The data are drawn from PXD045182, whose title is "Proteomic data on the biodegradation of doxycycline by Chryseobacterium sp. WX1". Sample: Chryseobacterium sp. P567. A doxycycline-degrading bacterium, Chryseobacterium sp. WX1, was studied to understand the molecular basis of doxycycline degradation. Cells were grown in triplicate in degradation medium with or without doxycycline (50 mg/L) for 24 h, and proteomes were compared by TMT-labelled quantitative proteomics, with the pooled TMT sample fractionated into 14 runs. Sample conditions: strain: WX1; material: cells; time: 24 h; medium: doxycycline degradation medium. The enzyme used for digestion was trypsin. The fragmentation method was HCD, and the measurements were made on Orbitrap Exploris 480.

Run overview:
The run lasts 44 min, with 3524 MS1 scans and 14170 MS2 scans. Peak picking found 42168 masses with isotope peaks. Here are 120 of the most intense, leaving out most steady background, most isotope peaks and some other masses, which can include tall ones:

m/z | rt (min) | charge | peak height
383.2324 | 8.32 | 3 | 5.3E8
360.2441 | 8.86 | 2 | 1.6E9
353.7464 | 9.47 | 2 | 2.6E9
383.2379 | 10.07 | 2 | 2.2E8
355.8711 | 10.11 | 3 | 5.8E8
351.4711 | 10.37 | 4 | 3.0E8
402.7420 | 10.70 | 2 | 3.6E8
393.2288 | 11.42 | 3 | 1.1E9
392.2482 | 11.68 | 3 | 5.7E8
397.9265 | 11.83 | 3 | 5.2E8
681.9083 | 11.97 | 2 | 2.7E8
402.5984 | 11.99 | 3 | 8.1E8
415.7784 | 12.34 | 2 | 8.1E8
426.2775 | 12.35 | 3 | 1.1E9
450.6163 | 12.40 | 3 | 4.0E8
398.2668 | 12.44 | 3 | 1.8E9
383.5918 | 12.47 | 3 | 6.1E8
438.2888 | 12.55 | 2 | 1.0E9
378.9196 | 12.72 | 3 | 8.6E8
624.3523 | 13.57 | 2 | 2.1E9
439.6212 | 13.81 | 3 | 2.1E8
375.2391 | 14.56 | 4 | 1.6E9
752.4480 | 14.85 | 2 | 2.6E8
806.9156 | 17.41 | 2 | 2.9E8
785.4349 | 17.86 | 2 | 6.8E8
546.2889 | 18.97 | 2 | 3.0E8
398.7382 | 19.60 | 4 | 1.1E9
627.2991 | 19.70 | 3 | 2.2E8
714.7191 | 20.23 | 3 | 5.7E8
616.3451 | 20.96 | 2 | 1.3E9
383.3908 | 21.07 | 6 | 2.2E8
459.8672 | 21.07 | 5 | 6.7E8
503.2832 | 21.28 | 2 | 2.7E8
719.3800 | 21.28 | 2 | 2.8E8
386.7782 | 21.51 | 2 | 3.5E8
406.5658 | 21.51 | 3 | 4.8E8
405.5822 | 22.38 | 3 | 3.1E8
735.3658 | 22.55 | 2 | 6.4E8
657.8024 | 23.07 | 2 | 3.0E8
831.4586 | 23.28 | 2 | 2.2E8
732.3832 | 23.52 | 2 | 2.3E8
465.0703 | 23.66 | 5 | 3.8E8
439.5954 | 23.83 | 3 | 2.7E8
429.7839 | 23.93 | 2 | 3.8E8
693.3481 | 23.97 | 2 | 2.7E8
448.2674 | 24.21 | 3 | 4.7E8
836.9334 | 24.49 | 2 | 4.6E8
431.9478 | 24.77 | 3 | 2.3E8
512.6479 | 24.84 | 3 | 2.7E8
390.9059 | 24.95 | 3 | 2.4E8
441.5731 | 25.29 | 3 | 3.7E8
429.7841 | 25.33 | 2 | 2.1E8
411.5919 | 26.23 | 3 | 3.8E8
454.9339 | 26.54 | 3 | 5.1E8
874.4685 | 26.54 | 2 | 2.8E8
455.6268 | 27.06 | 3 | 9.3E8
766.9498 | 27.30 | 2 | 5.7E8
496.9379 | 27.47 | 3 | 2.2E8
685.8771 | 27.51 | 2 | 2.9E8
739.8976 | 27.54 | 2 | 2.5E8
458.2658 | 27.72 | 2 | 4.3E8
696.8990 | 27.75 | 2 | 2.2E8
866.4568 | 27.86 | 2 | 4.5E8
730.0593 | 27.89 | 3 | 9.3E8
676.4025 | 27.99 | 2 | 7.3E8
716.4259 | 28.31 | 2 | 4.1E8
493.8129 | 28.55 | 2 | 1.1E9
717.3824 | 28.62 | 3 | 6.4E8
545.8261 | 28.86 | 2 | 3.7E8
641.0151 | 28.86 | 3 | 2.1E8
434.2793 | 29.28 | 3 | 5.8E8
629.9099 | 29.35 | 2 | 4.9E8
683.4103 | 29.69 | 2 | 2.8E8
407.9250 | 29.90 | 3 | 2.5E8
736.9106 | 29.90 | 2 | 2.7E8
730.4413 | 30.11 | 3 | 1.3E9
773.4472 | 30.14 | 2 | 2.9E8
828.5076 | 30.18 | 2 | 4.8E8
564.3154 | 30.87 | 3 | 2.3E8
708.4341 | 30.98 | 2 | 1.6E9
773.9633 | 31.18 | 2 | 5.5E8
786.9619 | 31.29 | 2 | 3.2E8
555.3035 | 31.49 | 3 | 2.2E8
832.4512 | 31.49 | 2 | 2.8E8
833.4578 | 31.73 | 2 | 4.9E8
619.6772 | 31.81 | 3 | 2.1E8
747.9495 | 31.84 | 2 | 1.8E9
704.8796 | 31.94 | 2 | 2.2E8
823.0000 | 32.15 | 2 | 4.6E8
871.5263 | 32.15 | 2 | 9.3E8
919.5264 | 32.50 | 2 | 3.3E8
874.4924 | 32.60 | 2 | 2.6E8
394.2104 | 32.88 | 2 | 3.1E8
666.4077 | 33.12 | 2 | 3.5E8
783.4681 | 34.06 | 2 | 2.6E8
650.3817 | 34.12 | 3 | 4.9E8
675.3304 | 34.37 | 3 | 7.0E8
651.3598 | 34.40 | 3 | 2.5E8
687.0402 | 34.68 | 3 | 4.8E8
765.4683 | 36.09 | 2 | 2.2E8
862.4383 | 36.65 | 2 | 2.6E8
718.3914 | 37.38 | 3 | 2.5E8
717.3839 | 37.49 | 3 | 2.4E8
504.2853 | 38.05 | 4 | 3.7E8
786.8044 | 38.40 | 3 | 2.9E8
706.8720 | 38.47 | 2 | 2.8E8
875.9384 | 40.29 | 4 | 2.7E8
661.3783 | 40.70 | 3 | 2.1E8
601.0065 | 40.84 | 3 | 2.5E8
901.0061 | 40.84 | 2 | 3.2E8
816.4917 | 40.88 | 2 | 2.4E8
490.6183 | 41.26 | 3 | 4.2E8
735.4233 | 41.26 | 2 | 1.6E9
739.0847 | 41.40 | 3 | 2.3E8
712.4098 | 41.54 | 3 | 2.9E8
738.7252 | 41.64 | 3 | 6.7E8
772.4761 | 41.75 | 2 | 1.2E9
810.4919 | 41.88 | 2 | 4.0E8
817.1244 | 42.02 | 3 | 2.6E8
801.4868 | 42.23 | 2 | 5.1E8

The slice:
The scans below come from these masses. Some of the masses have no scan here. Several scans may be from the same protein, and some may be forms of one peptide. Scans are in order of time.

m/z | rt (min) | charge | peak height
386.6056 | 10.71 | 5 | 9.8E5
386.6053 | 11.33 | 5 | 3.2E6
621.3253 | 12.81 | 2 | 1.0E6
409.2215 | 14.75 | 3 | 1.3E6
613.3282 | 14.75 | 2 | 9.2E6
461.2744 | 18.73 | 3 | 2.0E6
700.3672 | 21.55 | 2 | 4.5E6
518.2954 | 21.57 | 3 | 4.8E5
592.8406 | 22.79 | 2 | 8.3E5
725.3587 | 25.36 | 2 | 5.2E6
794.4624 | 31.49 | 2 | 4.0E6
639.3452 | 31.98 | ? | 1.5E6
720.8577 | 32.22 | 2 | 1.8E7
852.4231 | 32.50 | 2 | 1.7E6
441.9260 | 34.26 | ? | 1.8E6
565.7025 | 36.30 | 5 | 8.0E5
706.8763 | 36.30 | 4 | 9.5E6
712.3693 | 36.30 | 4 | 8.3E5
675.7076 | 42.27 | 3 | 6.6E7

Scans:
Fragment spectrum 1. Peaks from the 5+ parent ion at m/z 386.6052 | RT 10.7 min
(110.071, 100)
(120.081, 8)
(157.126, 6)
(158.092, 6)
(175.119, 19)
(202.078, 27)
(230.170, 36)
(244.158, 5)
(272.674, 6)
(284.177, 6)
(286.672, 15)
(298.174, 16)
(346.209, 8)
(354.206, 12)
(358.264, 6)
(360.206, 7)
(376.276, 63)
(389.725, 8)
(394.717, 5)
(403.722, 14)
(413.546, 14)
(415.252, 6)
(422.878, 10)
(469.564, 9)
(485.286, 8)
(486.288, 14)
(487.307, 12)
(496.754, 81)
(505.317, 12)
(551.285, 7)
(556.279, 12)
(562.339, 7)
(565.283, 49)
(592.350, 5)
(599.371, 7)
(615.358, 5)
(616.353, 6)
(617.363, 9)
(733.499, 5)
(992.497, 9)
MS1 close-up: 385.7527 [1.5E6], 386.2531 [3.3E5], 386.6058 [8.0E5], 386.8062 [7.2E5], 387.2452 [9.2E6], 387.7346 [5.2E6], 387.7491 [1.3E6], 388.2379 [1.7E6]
Match: (tmt)-RGEFSADHHASEK(tmt)
Estimated probability: 99%
Source protein: Uridine phosphorylase (AOB46_10640, A0A0N0IW62, Chryseobacterium indologenes)
Fragment ions:
imm. H 110.071
imm. F 120.081
whole tag 230.170
y2-H2O++ 244.158
b3++ 286.672
y1-H2O+ 358.264
b4++ 360.206
y1+ 376.276
b5-H2O++ 394.717
b5++ 403.722
b9+++ 422.878
y2-H2O+ 487.307
b7++ 496.754
y2+ 505.317
b8-H2O++ 556.279
b8++ 565.283
y3+ 592.350
b7+ 992.497

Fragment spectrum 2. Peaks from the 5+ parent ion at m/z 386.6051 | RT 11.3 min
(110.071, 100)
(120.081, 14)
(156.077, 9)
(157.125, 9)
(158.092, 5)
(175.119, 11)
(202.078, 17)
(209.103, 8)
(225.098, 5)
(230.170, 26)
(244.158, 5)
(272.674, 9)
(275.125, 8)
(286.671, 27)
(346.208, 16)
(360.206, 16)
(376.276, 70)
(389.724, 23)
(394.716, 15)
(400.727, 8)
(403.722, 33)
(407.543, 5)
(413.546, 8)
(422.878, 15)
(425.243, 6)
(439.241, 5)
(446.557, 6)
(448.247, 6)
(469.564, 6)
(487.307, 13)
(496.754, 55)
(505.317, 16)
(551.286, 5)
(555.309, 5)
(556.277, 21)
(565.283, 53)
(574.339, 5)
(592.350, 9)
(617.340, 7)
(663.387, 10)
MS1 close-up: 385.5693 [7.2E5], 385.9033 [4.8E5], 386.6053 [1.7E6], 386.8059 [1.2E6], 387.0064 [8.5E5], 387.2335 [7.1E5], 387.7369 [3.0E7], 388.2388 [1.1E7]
Same precursor as scan 1. Shared peaks include scan 1's b4++, b5++, b7++, b8++, b9+++, y1+, y2+ and y3+.
Match: (tmt)-RGEFSADHHASEK(tmt)
Estimated probability: 99%
Source protein: Uridine phosphorylase (AOB46_10640, A0A0N0IW62, Chryseobacterium indologenes)
Fragment ions:
imm. H 110.071
imm. F 120.081
internal-HA 209.103
whole tag 230.170
y2-H2O++ 244.158
internal-HH 275.125
b3++ 286.671
b4++ 360.206
y1+ 376.276
b5-H2O++ 394.716
y5++ 400.727
b5++ 403.722
b9+++ 422.878
b6++ 439.241
b10+++ 446.557
y2-H2O+ 487.307
b7++ 496.754
y2+ 505.317
b3-NH3+ 555.309
b8-H2O++ 556.277
b8++ 565.283
y3-H2O+ 574.339
y3+ 592.350
y4+ 663.387

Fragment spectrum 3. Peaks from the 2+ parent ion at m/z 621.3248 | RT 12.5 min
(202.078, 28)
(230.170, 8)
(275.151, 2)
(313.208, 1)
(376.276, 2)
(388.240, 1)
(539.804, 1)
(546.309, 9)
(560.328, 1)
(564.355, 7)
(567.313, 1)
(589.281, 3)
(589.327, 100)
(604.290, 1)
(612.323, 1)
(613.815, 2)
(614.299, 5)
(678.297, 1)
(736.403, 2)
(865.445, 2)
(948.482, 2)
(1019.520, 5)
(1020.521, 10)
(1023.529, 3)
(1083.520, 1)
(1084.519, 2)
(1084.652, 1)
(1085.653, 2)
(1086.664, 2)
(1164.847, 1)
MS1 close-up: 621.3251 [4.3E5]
Match: (tmt)-M(ox)EGDSTK(tmt)
Estimated probability: 90%
Source protein: Pyruvate kinase (pyk, A0A411DI40, Chryseobacterium indologenes)
Fragment ions:
whole tag 230.170
y1+ 376.276
y3+ 564.355
precursor-CH4SO++ 589.327
precursor-H2O++ 612.323
b4-CH4SO+ 614.299
b4+ 678.297
y5+ 736.403
y6+ 865.445

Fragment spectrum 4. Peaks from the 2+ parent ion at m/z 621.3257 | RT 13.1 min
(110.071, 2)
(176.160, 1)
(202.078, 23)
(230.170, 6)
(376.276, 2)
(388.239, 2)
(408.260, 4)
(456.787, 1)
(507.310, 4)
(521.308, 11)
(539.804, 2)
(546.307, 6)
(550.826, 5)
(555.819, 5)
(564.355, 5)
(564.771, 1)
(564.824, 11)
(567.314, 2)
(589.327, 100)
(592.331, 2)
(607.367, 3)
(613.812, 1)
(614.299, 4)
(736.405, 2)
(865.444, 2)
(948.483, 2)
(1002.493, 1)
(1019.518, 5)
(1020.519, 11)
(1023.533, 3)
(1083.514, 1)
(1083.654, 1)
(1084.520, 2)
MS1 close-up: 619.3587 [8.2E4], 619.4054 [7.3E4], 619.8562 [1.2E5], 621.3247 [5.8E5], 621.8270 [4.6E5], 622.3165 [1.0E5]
The same precursor as scan 3. The peaks in common include that scan's y1+, y3+, y5+ and y6+.
Match: (tmt)-M(ox)EGDSTK(tmt)
Estimated probability: 90%
Source protein: Pyruvate kinase (pyk, A0A411DI40, Chryseobacterium indologenes)
Fragment ions:
whole tag 230.170
y1+ 376.276
y3+ 564.355
precursor-CH4SO++ 589.327
b4-CH4SO+ 614.299
y5+ 736.405
y6+ 865.444

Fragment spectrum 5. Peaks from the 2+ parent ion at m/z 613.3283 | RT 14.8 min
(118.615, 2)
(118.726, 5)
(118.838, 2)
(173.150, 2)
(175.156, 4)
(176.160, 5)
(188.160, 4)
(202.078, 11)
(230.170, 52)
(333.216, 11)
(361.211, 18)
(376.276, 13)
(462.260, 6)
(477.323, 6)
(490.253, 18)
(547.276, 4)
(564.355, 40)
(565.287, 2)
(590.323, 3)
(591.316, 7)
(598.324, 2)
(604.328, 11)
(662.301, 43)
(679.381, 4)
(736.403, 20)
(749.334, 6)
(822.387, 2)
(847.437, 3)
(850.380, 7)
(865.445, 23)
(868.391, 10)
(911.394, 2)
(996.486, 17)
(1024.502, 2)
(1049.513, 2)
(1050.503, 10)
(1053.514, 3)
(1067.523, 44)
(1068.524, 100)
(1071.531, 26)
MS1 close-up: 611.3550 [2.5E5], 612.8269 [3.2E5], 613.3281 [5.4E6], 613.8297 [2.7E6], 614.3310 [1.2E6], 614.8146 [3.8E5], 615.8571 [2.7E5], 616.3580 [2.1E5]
Compared with scan 3, the neutral mass is about 15.99 Da lighter. Shared peaks include that scan's y1+, y3+, y5+ and y6+. Shifted by that mass: that scan's b4+ to 662.301.
Match: (tmt)-MEGDSTK(tmt)
Estimated probability: 99%
Source protein: Pyruvate kinase (pyk, A0A411DI40, Chryseobacterium indologenes)
Fragment ions:
whole tag 230.170
a1+ 333.216
b1+ 361.211
y1+ 376.276
a2+ 462.260
y2+ 477.323
b2+ 490.253
b3+ 547.276
y3+ 564.355
precursor-H2O++ 604.328
b4+ 662.301
y4+ 679.381
y5+ 736.403
b5+ 749.334
a6+ 822.387
y6-H2O+ 847.437
b6+ 850.380
y6+ 865.445

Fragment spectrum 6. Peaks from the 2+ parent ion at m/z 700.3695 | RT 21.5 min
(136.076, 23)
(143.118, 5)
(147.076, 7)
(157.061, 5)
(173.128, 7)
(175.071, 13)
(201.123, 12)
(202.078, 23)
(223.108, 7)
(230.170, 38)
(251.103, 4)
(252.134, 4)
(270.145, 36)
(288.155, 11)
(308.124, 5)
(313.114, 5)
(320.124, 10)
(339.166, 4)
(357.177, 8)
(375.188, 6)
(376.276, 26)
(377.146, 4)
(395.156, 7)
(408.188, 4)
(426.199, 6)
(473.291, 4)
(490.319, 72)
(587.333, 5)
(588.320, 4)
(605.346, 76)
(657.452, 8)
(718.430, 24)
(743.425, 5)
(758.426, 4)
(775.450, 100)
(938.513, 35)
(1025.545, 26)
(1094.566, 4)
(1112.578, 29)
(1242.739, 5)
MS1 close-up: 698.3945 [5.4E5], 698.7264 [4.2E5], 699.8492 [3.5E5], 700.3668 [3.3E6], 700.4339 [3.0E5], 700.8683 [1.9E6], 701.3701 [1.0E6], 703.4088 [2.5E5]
Match: SSISSYGIDNK(tmt)
Estimated probability: 99%
Source protein: ATP-binding protein (EU348_08260, A0A411DLJ6, Chryseobacterium indologenes)
Fragment ions:
imm. Y 136.076
a2+ 147.076
b2-H2O+ 157.061
internal-SI-CO 173.128
b2+ 175.071
internal-SI 201.123
internal-SY-CO 223.108
whole tag 230.170
internal-SY 251.103
b3-H2O+ 270.145
b3+ 288.155
internal-SYG 308.124
b4-H2O+ 357.177
b4+ 375.188
y1+ 376.276
internal-SSYG 395.156
y2-NH3+ 473.291
y2+ 490.319
y3-H2O+ 587.333
y3-NH3+ 588.320
y3+ 605.346
y4+ 718.430
y5-NH3+ 758.426
y5+ 775.450
y6+ 938.513
y7+ 1025.545
y8-H2O+ 1094.566
y8+ 1112.578

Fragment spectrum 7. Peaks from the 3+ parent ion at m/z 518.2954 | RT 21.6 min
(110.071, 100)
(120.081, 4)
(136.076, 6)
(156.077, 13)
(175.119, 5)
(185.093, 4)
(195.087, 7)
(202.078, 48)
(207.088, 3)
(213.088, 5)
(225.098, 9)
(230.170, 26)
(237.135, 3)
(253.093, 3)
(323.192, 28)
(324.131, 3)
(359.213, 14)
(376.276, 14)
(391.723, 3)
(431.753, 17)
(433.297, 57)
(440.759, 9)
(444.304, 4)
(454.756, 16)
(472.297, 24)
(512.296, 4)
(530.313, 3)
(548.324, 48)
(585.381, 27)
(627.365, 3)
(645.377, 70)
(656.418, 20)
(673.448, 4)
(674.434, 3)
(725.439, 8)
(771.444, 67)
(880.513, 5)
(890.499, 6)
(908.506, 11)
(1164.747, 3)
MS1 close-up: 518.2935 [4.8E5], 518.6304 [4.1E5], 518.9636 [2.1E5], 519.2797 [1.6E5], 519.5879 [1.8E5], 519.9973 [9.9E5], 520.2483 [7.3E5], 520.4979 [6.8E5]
Match: (tmt)-ELIAN(deam)HPN(deam)GK(tmt)
Estimated probability: 99%
Source protein: Pyruvate kinase (pyk, A0A411DI40, Chryseobacterium indologenes)
Fragment ions:
imm. H 110.071
internal-PN(deam)-CO 185.093
internal-PN(deam) 213.088
internal-N(deam)H-CO 225.098
whole tag 230.170
internal-N(deam)H 253.093
y4++ 323.192
internal-AN(deam)H 324.131
b1+ 359.213
y1+ 376.276
y5++ 391.723
y2+ 433.297
a2+ 444.304
b6++ 454.756
b2+ 472.297
precursor-H2O+++ 512.296
y3-H2O+ 530.313
y3+ 548.324
b3+ 585.381
y4-H2O+ 627.365
y4+ 645.377
b4+ 656.418
b5+ 771.444
a6+ 880.513
b6-H2O+ 890.499
b6+ 908.506

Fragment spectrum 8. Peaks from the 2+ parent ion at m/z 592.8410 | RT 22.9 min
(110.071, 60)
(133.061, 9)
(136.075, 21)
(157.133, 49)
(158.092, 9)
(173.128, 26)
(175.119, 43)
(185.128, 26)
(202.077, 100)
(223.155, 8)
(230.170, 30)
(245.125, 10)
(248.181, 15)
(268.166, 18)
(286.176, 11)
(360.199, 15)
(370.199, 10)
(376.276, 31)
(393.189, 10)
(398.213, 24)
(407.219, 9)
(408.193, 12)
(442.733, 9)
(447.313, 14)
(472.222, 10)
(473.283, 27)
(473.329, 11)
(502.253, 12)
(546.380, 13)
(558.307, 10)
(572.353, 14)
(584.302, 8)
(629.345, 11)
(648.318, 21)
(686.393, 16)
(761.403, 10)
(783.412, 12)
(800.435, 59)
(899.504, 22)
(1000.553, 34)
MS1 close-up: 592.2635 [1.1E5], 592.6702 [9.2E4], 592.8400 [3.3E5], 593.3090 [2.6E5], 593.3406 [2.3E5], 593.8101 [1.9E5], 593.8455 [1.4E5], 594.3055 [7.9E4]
Match: AITVNNVIANR
Estimated probability: 99%
Source protein: Uridine phosphorylase (AOB46_10640, A0A0N0IW62, Chryseobacterium indologenes)
Fragment ions:
a2+ 157.133
y1-NH3+ 158.092
y1+ 175.119
b2+ 185.128
b3-H2O+ 268.166
b3+ 286.176
y3+ 360.199
y4+ 473.283
y5+ 572.353
y6+ 686.393
y7-NH3+ 783.412
y7+ 800.435
y8+ 899.504
y9+ 1000.553

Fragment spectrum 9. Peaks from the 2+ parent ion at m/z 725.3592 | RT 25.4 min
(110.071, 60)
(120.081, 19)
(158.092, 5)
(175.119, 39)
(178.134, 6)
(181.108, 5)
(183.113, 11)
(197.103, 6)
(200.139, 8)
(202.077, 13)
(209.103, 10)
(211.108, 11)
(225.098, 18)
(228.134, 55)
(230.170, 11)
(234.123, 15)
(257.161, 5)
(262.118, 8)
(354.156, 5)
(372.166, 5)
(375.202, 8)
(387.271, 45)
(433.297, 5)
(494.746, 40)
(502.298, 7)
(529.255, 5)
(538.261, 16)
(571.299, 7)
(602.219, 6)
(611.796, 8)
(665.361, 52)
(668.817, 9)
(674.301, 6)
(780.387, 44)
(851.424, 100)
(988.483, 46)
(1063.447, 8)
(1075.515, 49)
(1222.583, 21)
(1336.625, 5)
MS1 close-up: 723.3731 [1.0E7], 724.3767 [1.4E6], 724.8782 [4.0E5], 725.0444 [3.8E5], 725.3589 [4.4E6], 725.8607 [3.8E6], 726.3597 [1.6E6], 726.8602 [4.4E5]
Match: INFSHADYDLVR
Estimated probability: 99%
Source protein: Pyruvate kinase (pyk, A0A411DI40, Chryseobacterium indologenes)
Fragment ions:
imm. H 110.071
imm. F 120.081
y1-NH3+ 158.092
y1+ 175.119
internal-HA-CO 181.108
internal-SH-CO 197.103
a2+ 200.139
internal-HA 209.103
b2-NH3+ 211.108
internal-SH 225.098
b2+ 228.134
internal-NF-CO 234.123
y2-NH3+ 257.161
internal-NF 262.118
internal-FSH-H2O 354.156
internal-FSH 372.166
b3+ 375.202
y3+ 387.271
y8++ 494.746
y4+ 502.298
y9-H2O++ 529.255
y9++ 538.261
y10++ 611.796
y5+ 665.361
y11++ 668.817
y6+ 780.387
y7+ 851.424
y8+ 988.483
b9+ 1063.447
y9+ 1075.515
y10+ 1222.583
y11+ 1336.625

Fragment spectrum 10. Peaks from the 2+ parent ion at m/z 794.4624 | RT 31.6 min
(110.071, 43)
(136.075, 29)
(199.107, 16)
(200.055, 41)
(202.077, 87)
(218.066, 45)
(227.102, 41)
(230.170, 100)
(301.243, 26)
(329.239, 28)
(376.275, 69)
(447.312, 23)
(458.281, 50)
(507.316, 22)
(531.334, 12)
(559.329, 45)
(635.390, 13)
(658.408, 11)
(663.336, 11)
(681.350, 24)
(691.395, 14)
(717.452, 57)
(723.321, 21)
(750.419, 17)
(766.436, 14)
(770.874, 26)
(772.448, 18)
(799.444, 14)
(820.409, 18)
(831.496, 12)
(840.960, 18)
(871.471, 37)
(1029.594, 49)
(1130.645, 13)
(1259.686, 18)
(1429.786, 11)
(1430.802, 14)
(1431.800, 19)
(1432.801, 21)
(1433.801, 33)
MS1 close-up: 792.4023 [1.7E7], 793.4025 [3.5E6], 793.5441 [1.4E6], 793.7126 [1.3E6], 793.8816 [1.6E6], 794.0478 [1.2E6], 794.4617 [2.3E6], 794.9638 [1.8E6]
Match: (tmt)-VETPTNPLMK(tmt)
Estimated probability: 99%
Source protein: Cystathionine gamma-synthase (EG352_09805, A0AAD0YTK4, Chryseobacterium indologenes)
Fragment ions:
whole tag 230.170
a1+ 301.243
b1+ 329.239
y1+ 376.275
b2+ 458.281
y2+ 507.316
a3+ 531.334
b3+ 559.329
y4+ 717.452
y5+ 831.496
b6+ 871.471
y7+ 1029.594
y8+ 1130.645
y9+ 1259.686

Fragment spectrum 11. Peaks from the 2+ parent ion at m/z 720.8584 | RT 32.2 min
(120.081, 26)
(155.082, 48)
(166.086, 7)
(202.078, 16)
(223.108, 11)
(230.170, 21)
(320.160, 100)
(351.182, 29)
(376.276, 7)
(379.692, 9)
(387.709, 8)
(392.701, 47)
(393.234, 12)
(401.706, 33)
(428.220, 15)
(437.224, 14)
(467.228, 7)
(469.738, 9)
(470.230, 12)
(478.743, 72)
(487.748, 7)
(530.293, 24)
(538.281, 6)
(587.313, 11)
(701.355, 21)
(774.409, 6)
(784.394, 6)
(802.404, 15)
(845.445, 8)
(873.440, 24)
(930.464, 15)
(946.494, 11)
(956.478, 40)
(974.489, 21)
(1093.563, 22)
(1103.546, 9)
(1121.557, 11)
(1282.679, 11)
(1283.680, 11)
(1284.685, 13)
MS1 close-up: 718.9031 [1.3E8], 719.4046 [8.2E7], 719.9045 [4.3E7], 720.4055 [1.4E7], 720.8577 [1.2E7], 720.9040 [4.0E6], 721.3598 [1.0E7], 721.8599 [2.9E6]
Match: (tmt)-YHGNTATFPGF
Estimated probability: 99%
Source protein: Uridine phosphorylase (AOB46_10640, A0A0N0IW62, Chryseobacterium indologenes)
Fragment ions:
imm. F 120.081
internal-PG 155.082
y1+ 166.086
y2+ 223.108
whole tag 230.170
y3+ 320.160
b5-H2O++ 392.701
b1+ 393.234
b5++ 401.706
b6-H2O++ 428.220
b6++ 437.224
y4+ 467.228
b7-H2O++ 478.743
b7++ 487.748
b2+ 530.293
b3+ 587.313
b4+ 701.355
a5+ 774.409
b5-H2O+ 784.394
b5+ 802.404
a6+ 845.445
b6+ 873.440
a7+ 946.494
b7-H2O+ 956.478
b7+ 974.489
a8+ 1093.563
b8-H2O+ 1103.546
b8+ 1121.557

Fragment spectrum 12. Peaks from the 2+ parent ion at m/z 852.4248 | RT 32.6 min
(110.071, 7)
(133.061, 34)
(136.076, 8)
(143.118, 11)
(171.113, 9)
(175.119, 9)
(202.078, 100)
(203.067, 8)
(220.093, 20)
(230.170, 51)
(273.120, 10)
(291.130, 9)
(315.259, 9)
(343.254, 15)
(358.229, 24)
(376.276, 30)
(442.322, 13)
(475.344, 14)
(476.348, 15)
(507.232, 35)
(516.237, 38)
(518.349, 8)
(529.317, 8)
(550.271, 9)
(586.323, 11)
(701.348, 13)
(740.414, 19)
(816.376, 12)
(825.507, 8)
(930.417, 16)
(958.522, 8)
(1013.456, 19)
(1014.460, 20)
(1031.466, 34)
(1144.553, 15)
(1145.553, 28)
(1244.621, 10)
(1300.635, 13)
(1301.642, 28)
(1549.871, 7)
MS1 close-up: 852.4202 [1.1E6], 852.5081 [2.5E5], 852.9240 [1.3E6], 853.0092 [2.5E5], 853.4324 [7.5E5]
Match: (tmt)-QPMDDNTLVGIASN
Estimated probability: 99%
Source protein: Serine hydrolase (EU348_14075, A0A411DPF1, Chryseobacterium indologenes)
Fragment ions:
y1+ 133.061
y2-NH3+ 203.067
y2+ 220.093
whole tag 230.170
y3-H2O+ 273.120
y3+ 291.130
b1+ 358.229
b3+ 586.323
b4+ 701.348
b5+ 816.376
b6+ 930.417
b7-H2O+ 1013.456
b7-H2O+ isotope 1014.460
b7+ 1031.466
b8+ 1144.553
b10+ 1300.635

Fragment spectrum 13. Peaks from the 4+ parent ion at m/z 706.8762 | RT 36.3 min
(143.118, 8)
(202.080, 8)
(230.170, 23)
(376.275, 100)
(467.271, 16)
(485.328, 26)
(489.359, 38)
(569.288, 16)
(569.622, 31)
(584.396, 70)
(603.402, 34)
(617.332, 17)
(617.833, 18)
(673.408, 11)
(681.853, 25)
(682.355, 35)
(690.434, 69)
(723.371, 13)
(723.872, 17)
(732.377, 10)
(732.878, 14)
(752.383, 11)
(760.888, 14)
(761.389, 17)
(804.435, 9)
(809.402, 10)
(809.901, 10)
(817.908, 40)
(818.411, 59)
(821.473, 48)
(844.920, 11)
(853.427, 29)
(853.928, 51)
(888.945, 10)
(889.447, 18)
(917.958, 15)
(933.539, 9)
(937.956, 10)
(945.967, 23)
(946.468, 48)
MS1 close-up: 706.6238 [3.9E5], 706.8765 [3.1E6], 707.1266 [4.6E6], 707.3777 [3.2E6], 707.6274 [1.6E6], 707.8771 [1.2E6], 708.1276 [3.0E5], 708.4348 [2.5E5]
Match: (tmt)-AIAVPHDWNETGNAAGGIMSNIK(tmt)
Estimated probability: 99%
Source protein: Serine hydrolase (EU348_14075, A0A411DPF1, Chryseobacterium indologenes)
Fragment ions:
whole tag 230.170
y1+ 376.275
b7++ 467.271
b3+ 485.328
y2+ 489.359
b4+ 584.396
y3+ 603.402
b9++ 617.332
b9++ isotope 617.833
y4-NH3+ 673.408
b10++ 681.853
b10++ isotope 682.355
y4+ 690.434
b11-H2O++ 723.371
b11-H2O++ isotope 723.872
b11++ 732.377
b11++ isotope 732.878
b12++ 760.888
b12++ isotope 761.389
b13-NH3++ 809.402
b13-NH3++ isotope 809.901
b13++ 817.908
b13++ isotope 818.411
y5+ 821.473
b14-NH3++ 844.920
b14++ 853.427
b14++ isotope 853.928
b15++ 888.945
b15++ isotope 889.447
b7+ 933.539
b17++ 945.967
b17++ isotope 946.468

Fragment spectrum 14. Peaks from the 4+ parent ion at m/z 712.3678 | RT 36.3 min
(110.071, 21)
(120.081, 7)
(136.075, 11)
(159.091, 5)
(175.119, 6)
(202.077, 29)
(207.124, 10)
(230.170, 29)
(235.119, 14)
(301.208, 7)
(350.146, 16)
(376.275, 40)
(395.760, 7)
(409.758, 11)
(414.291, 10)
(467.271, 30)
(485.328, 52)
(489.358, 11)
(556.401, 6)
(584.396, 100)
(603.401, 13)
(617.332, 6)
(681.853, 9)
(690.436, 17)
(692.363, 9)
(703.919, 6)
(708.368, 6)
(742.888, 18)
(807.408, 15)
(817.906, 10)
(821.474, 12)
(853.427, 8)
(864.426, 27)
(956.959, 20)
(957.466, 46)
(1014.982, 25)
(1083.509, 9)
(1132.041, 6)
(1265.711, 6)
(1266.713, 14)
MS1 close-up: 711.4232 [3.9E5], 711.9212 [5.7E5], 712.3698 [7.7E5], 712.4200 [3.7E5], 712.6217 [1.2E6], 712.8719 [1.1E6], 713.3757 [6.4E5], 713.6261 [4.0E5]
Match: not identified

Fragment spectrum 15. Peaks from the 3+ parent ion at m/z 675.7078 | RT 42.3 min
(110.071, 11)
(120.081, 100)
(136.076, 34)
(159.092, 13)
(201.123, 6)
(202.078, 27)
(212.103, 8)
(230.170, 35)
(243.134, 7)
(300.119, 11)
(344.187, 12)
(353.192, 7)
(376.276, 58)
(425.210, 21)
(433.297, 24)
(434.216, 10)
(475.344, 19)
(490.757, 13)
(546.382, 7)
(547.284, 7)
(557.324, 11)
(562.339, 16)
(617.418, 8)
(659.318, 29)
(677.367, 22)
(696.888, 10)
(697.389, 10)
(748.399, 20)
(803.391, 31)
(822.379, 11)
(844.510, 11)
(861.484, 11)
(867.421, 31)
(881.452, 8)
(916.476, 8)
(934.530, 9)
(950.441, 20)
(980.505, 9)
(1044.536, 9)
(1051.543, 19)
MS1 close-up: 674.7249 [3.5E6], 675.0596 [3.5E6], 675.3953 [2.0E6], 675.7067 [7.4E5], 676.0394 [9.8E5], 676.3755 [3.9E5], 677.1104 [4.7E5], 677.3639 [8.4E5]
Match: (tmt)-GFTC(cam)TALAILADEGK(tmt)
Estimated probability: 99%
Source protein: Serine hydrolase (EU348_14075, A0A411DPF1, Chryseobacterium indologenes)
Fragment ions:
imm. F 120.081
whole tag 230.170
y1+ 376.276
y2+ 433.297
y3+ 562.339
y4+ 677.367
y5+ 748.399
y6+ 861.484
b6+ 867.421
b7+ 980.505
b8+ 1051.543

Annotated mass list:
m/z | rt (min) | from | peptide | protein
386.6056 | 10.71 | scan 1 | (tmt)-RGEFSADHHASEK(tmt) | Uridine phosphorylase (A0A0N0IW62)
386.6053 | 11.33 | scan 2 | (tmt)-RGEFSADHHASEK(tmt) | Uridine phosphorylase (A0A0N0IW62)
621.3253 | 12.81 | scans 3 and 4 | (tmt)-M(ox)EGDSTK(tmt) | pyk
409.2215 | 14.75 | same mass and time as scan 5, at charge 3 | (tmt)-MEGDSTK(tmt) | pyk
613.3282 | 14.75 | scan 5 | (tmt)-MEGDSTK(tmt) | pyk
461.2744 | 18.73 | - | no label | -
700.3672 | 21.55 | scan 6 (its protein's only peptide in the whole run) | SSISSYGIDNK(tmt) | ATP-binding protein (A0A411DLJ6) (rests on one peptide)
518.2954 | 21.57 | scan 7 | (tmt)-ELIAN(deam)HPN(deam)GK(tmt) | pyk
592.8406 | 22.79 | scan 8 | AITVNNVIANR | Uridine phosphorylase (A0A0N0IW62)
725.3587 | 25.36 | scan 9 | INFSHADYDLVR | pyk
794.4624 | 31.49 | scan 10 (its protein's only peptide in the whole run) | (tmt)-VETPTNPLMK(tmt) | Cystathionine gamma-synthase (A0AAD0YTK4) (rests on one peptide)
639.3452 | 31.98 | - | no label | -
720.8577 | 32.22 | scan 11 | (tmt)-YHGNTATFPGF | Uridine phosphorylase (A0A0N0IW62)
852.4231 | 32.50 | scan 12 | (tmt)-QPMDDNTLVGIASN | Serine hydrolase (A0A411DPF1)
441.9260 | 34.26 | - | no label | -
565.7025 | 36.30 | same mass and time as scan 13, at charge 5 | (tmt)-AIAVPHDWNETGNAAGGIMSNIK(tmt) | Serine hydrolase (A0A411DPF1)
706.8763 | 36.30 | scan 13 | (tmt)-AIAVPHDWNETGNAAGGIMSNIK(tmt) | Serine hydrolase (A0A411DPF1)
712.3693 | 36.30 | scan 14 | no label | -
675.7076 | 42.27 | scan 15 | (tmt)-GFTC(cam)TALAILADEGK(tmt) | Serine hydrolase (A0A411DPF1)

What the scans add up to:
- Scans 1, 2, 8 and 11: 3 peptides of Uridine phosphorylase (AOB46_10640, A0A0N0IW62, Chryseobacterium indologenes). These scans cover residues 191-201, 248-258 and 260-272 of its 284 residues.
- Scans 3, 4, 5, 7 and 9: 3 peptides of Pyruvate kinase (pyk, A0A411DI40, Chryseobacterium indologenes). These scans cover residues 37-48, 100-106 and 207-216 of its 481 residues.
- Scans 12, 13 and 15: 3 peptides of Serine hydrolase (EU348_14075, A0A411DPF1, Chryseobacterium indologenes). These scans cover residues 67-80, 83-97 and 235-257 of its 514 residues.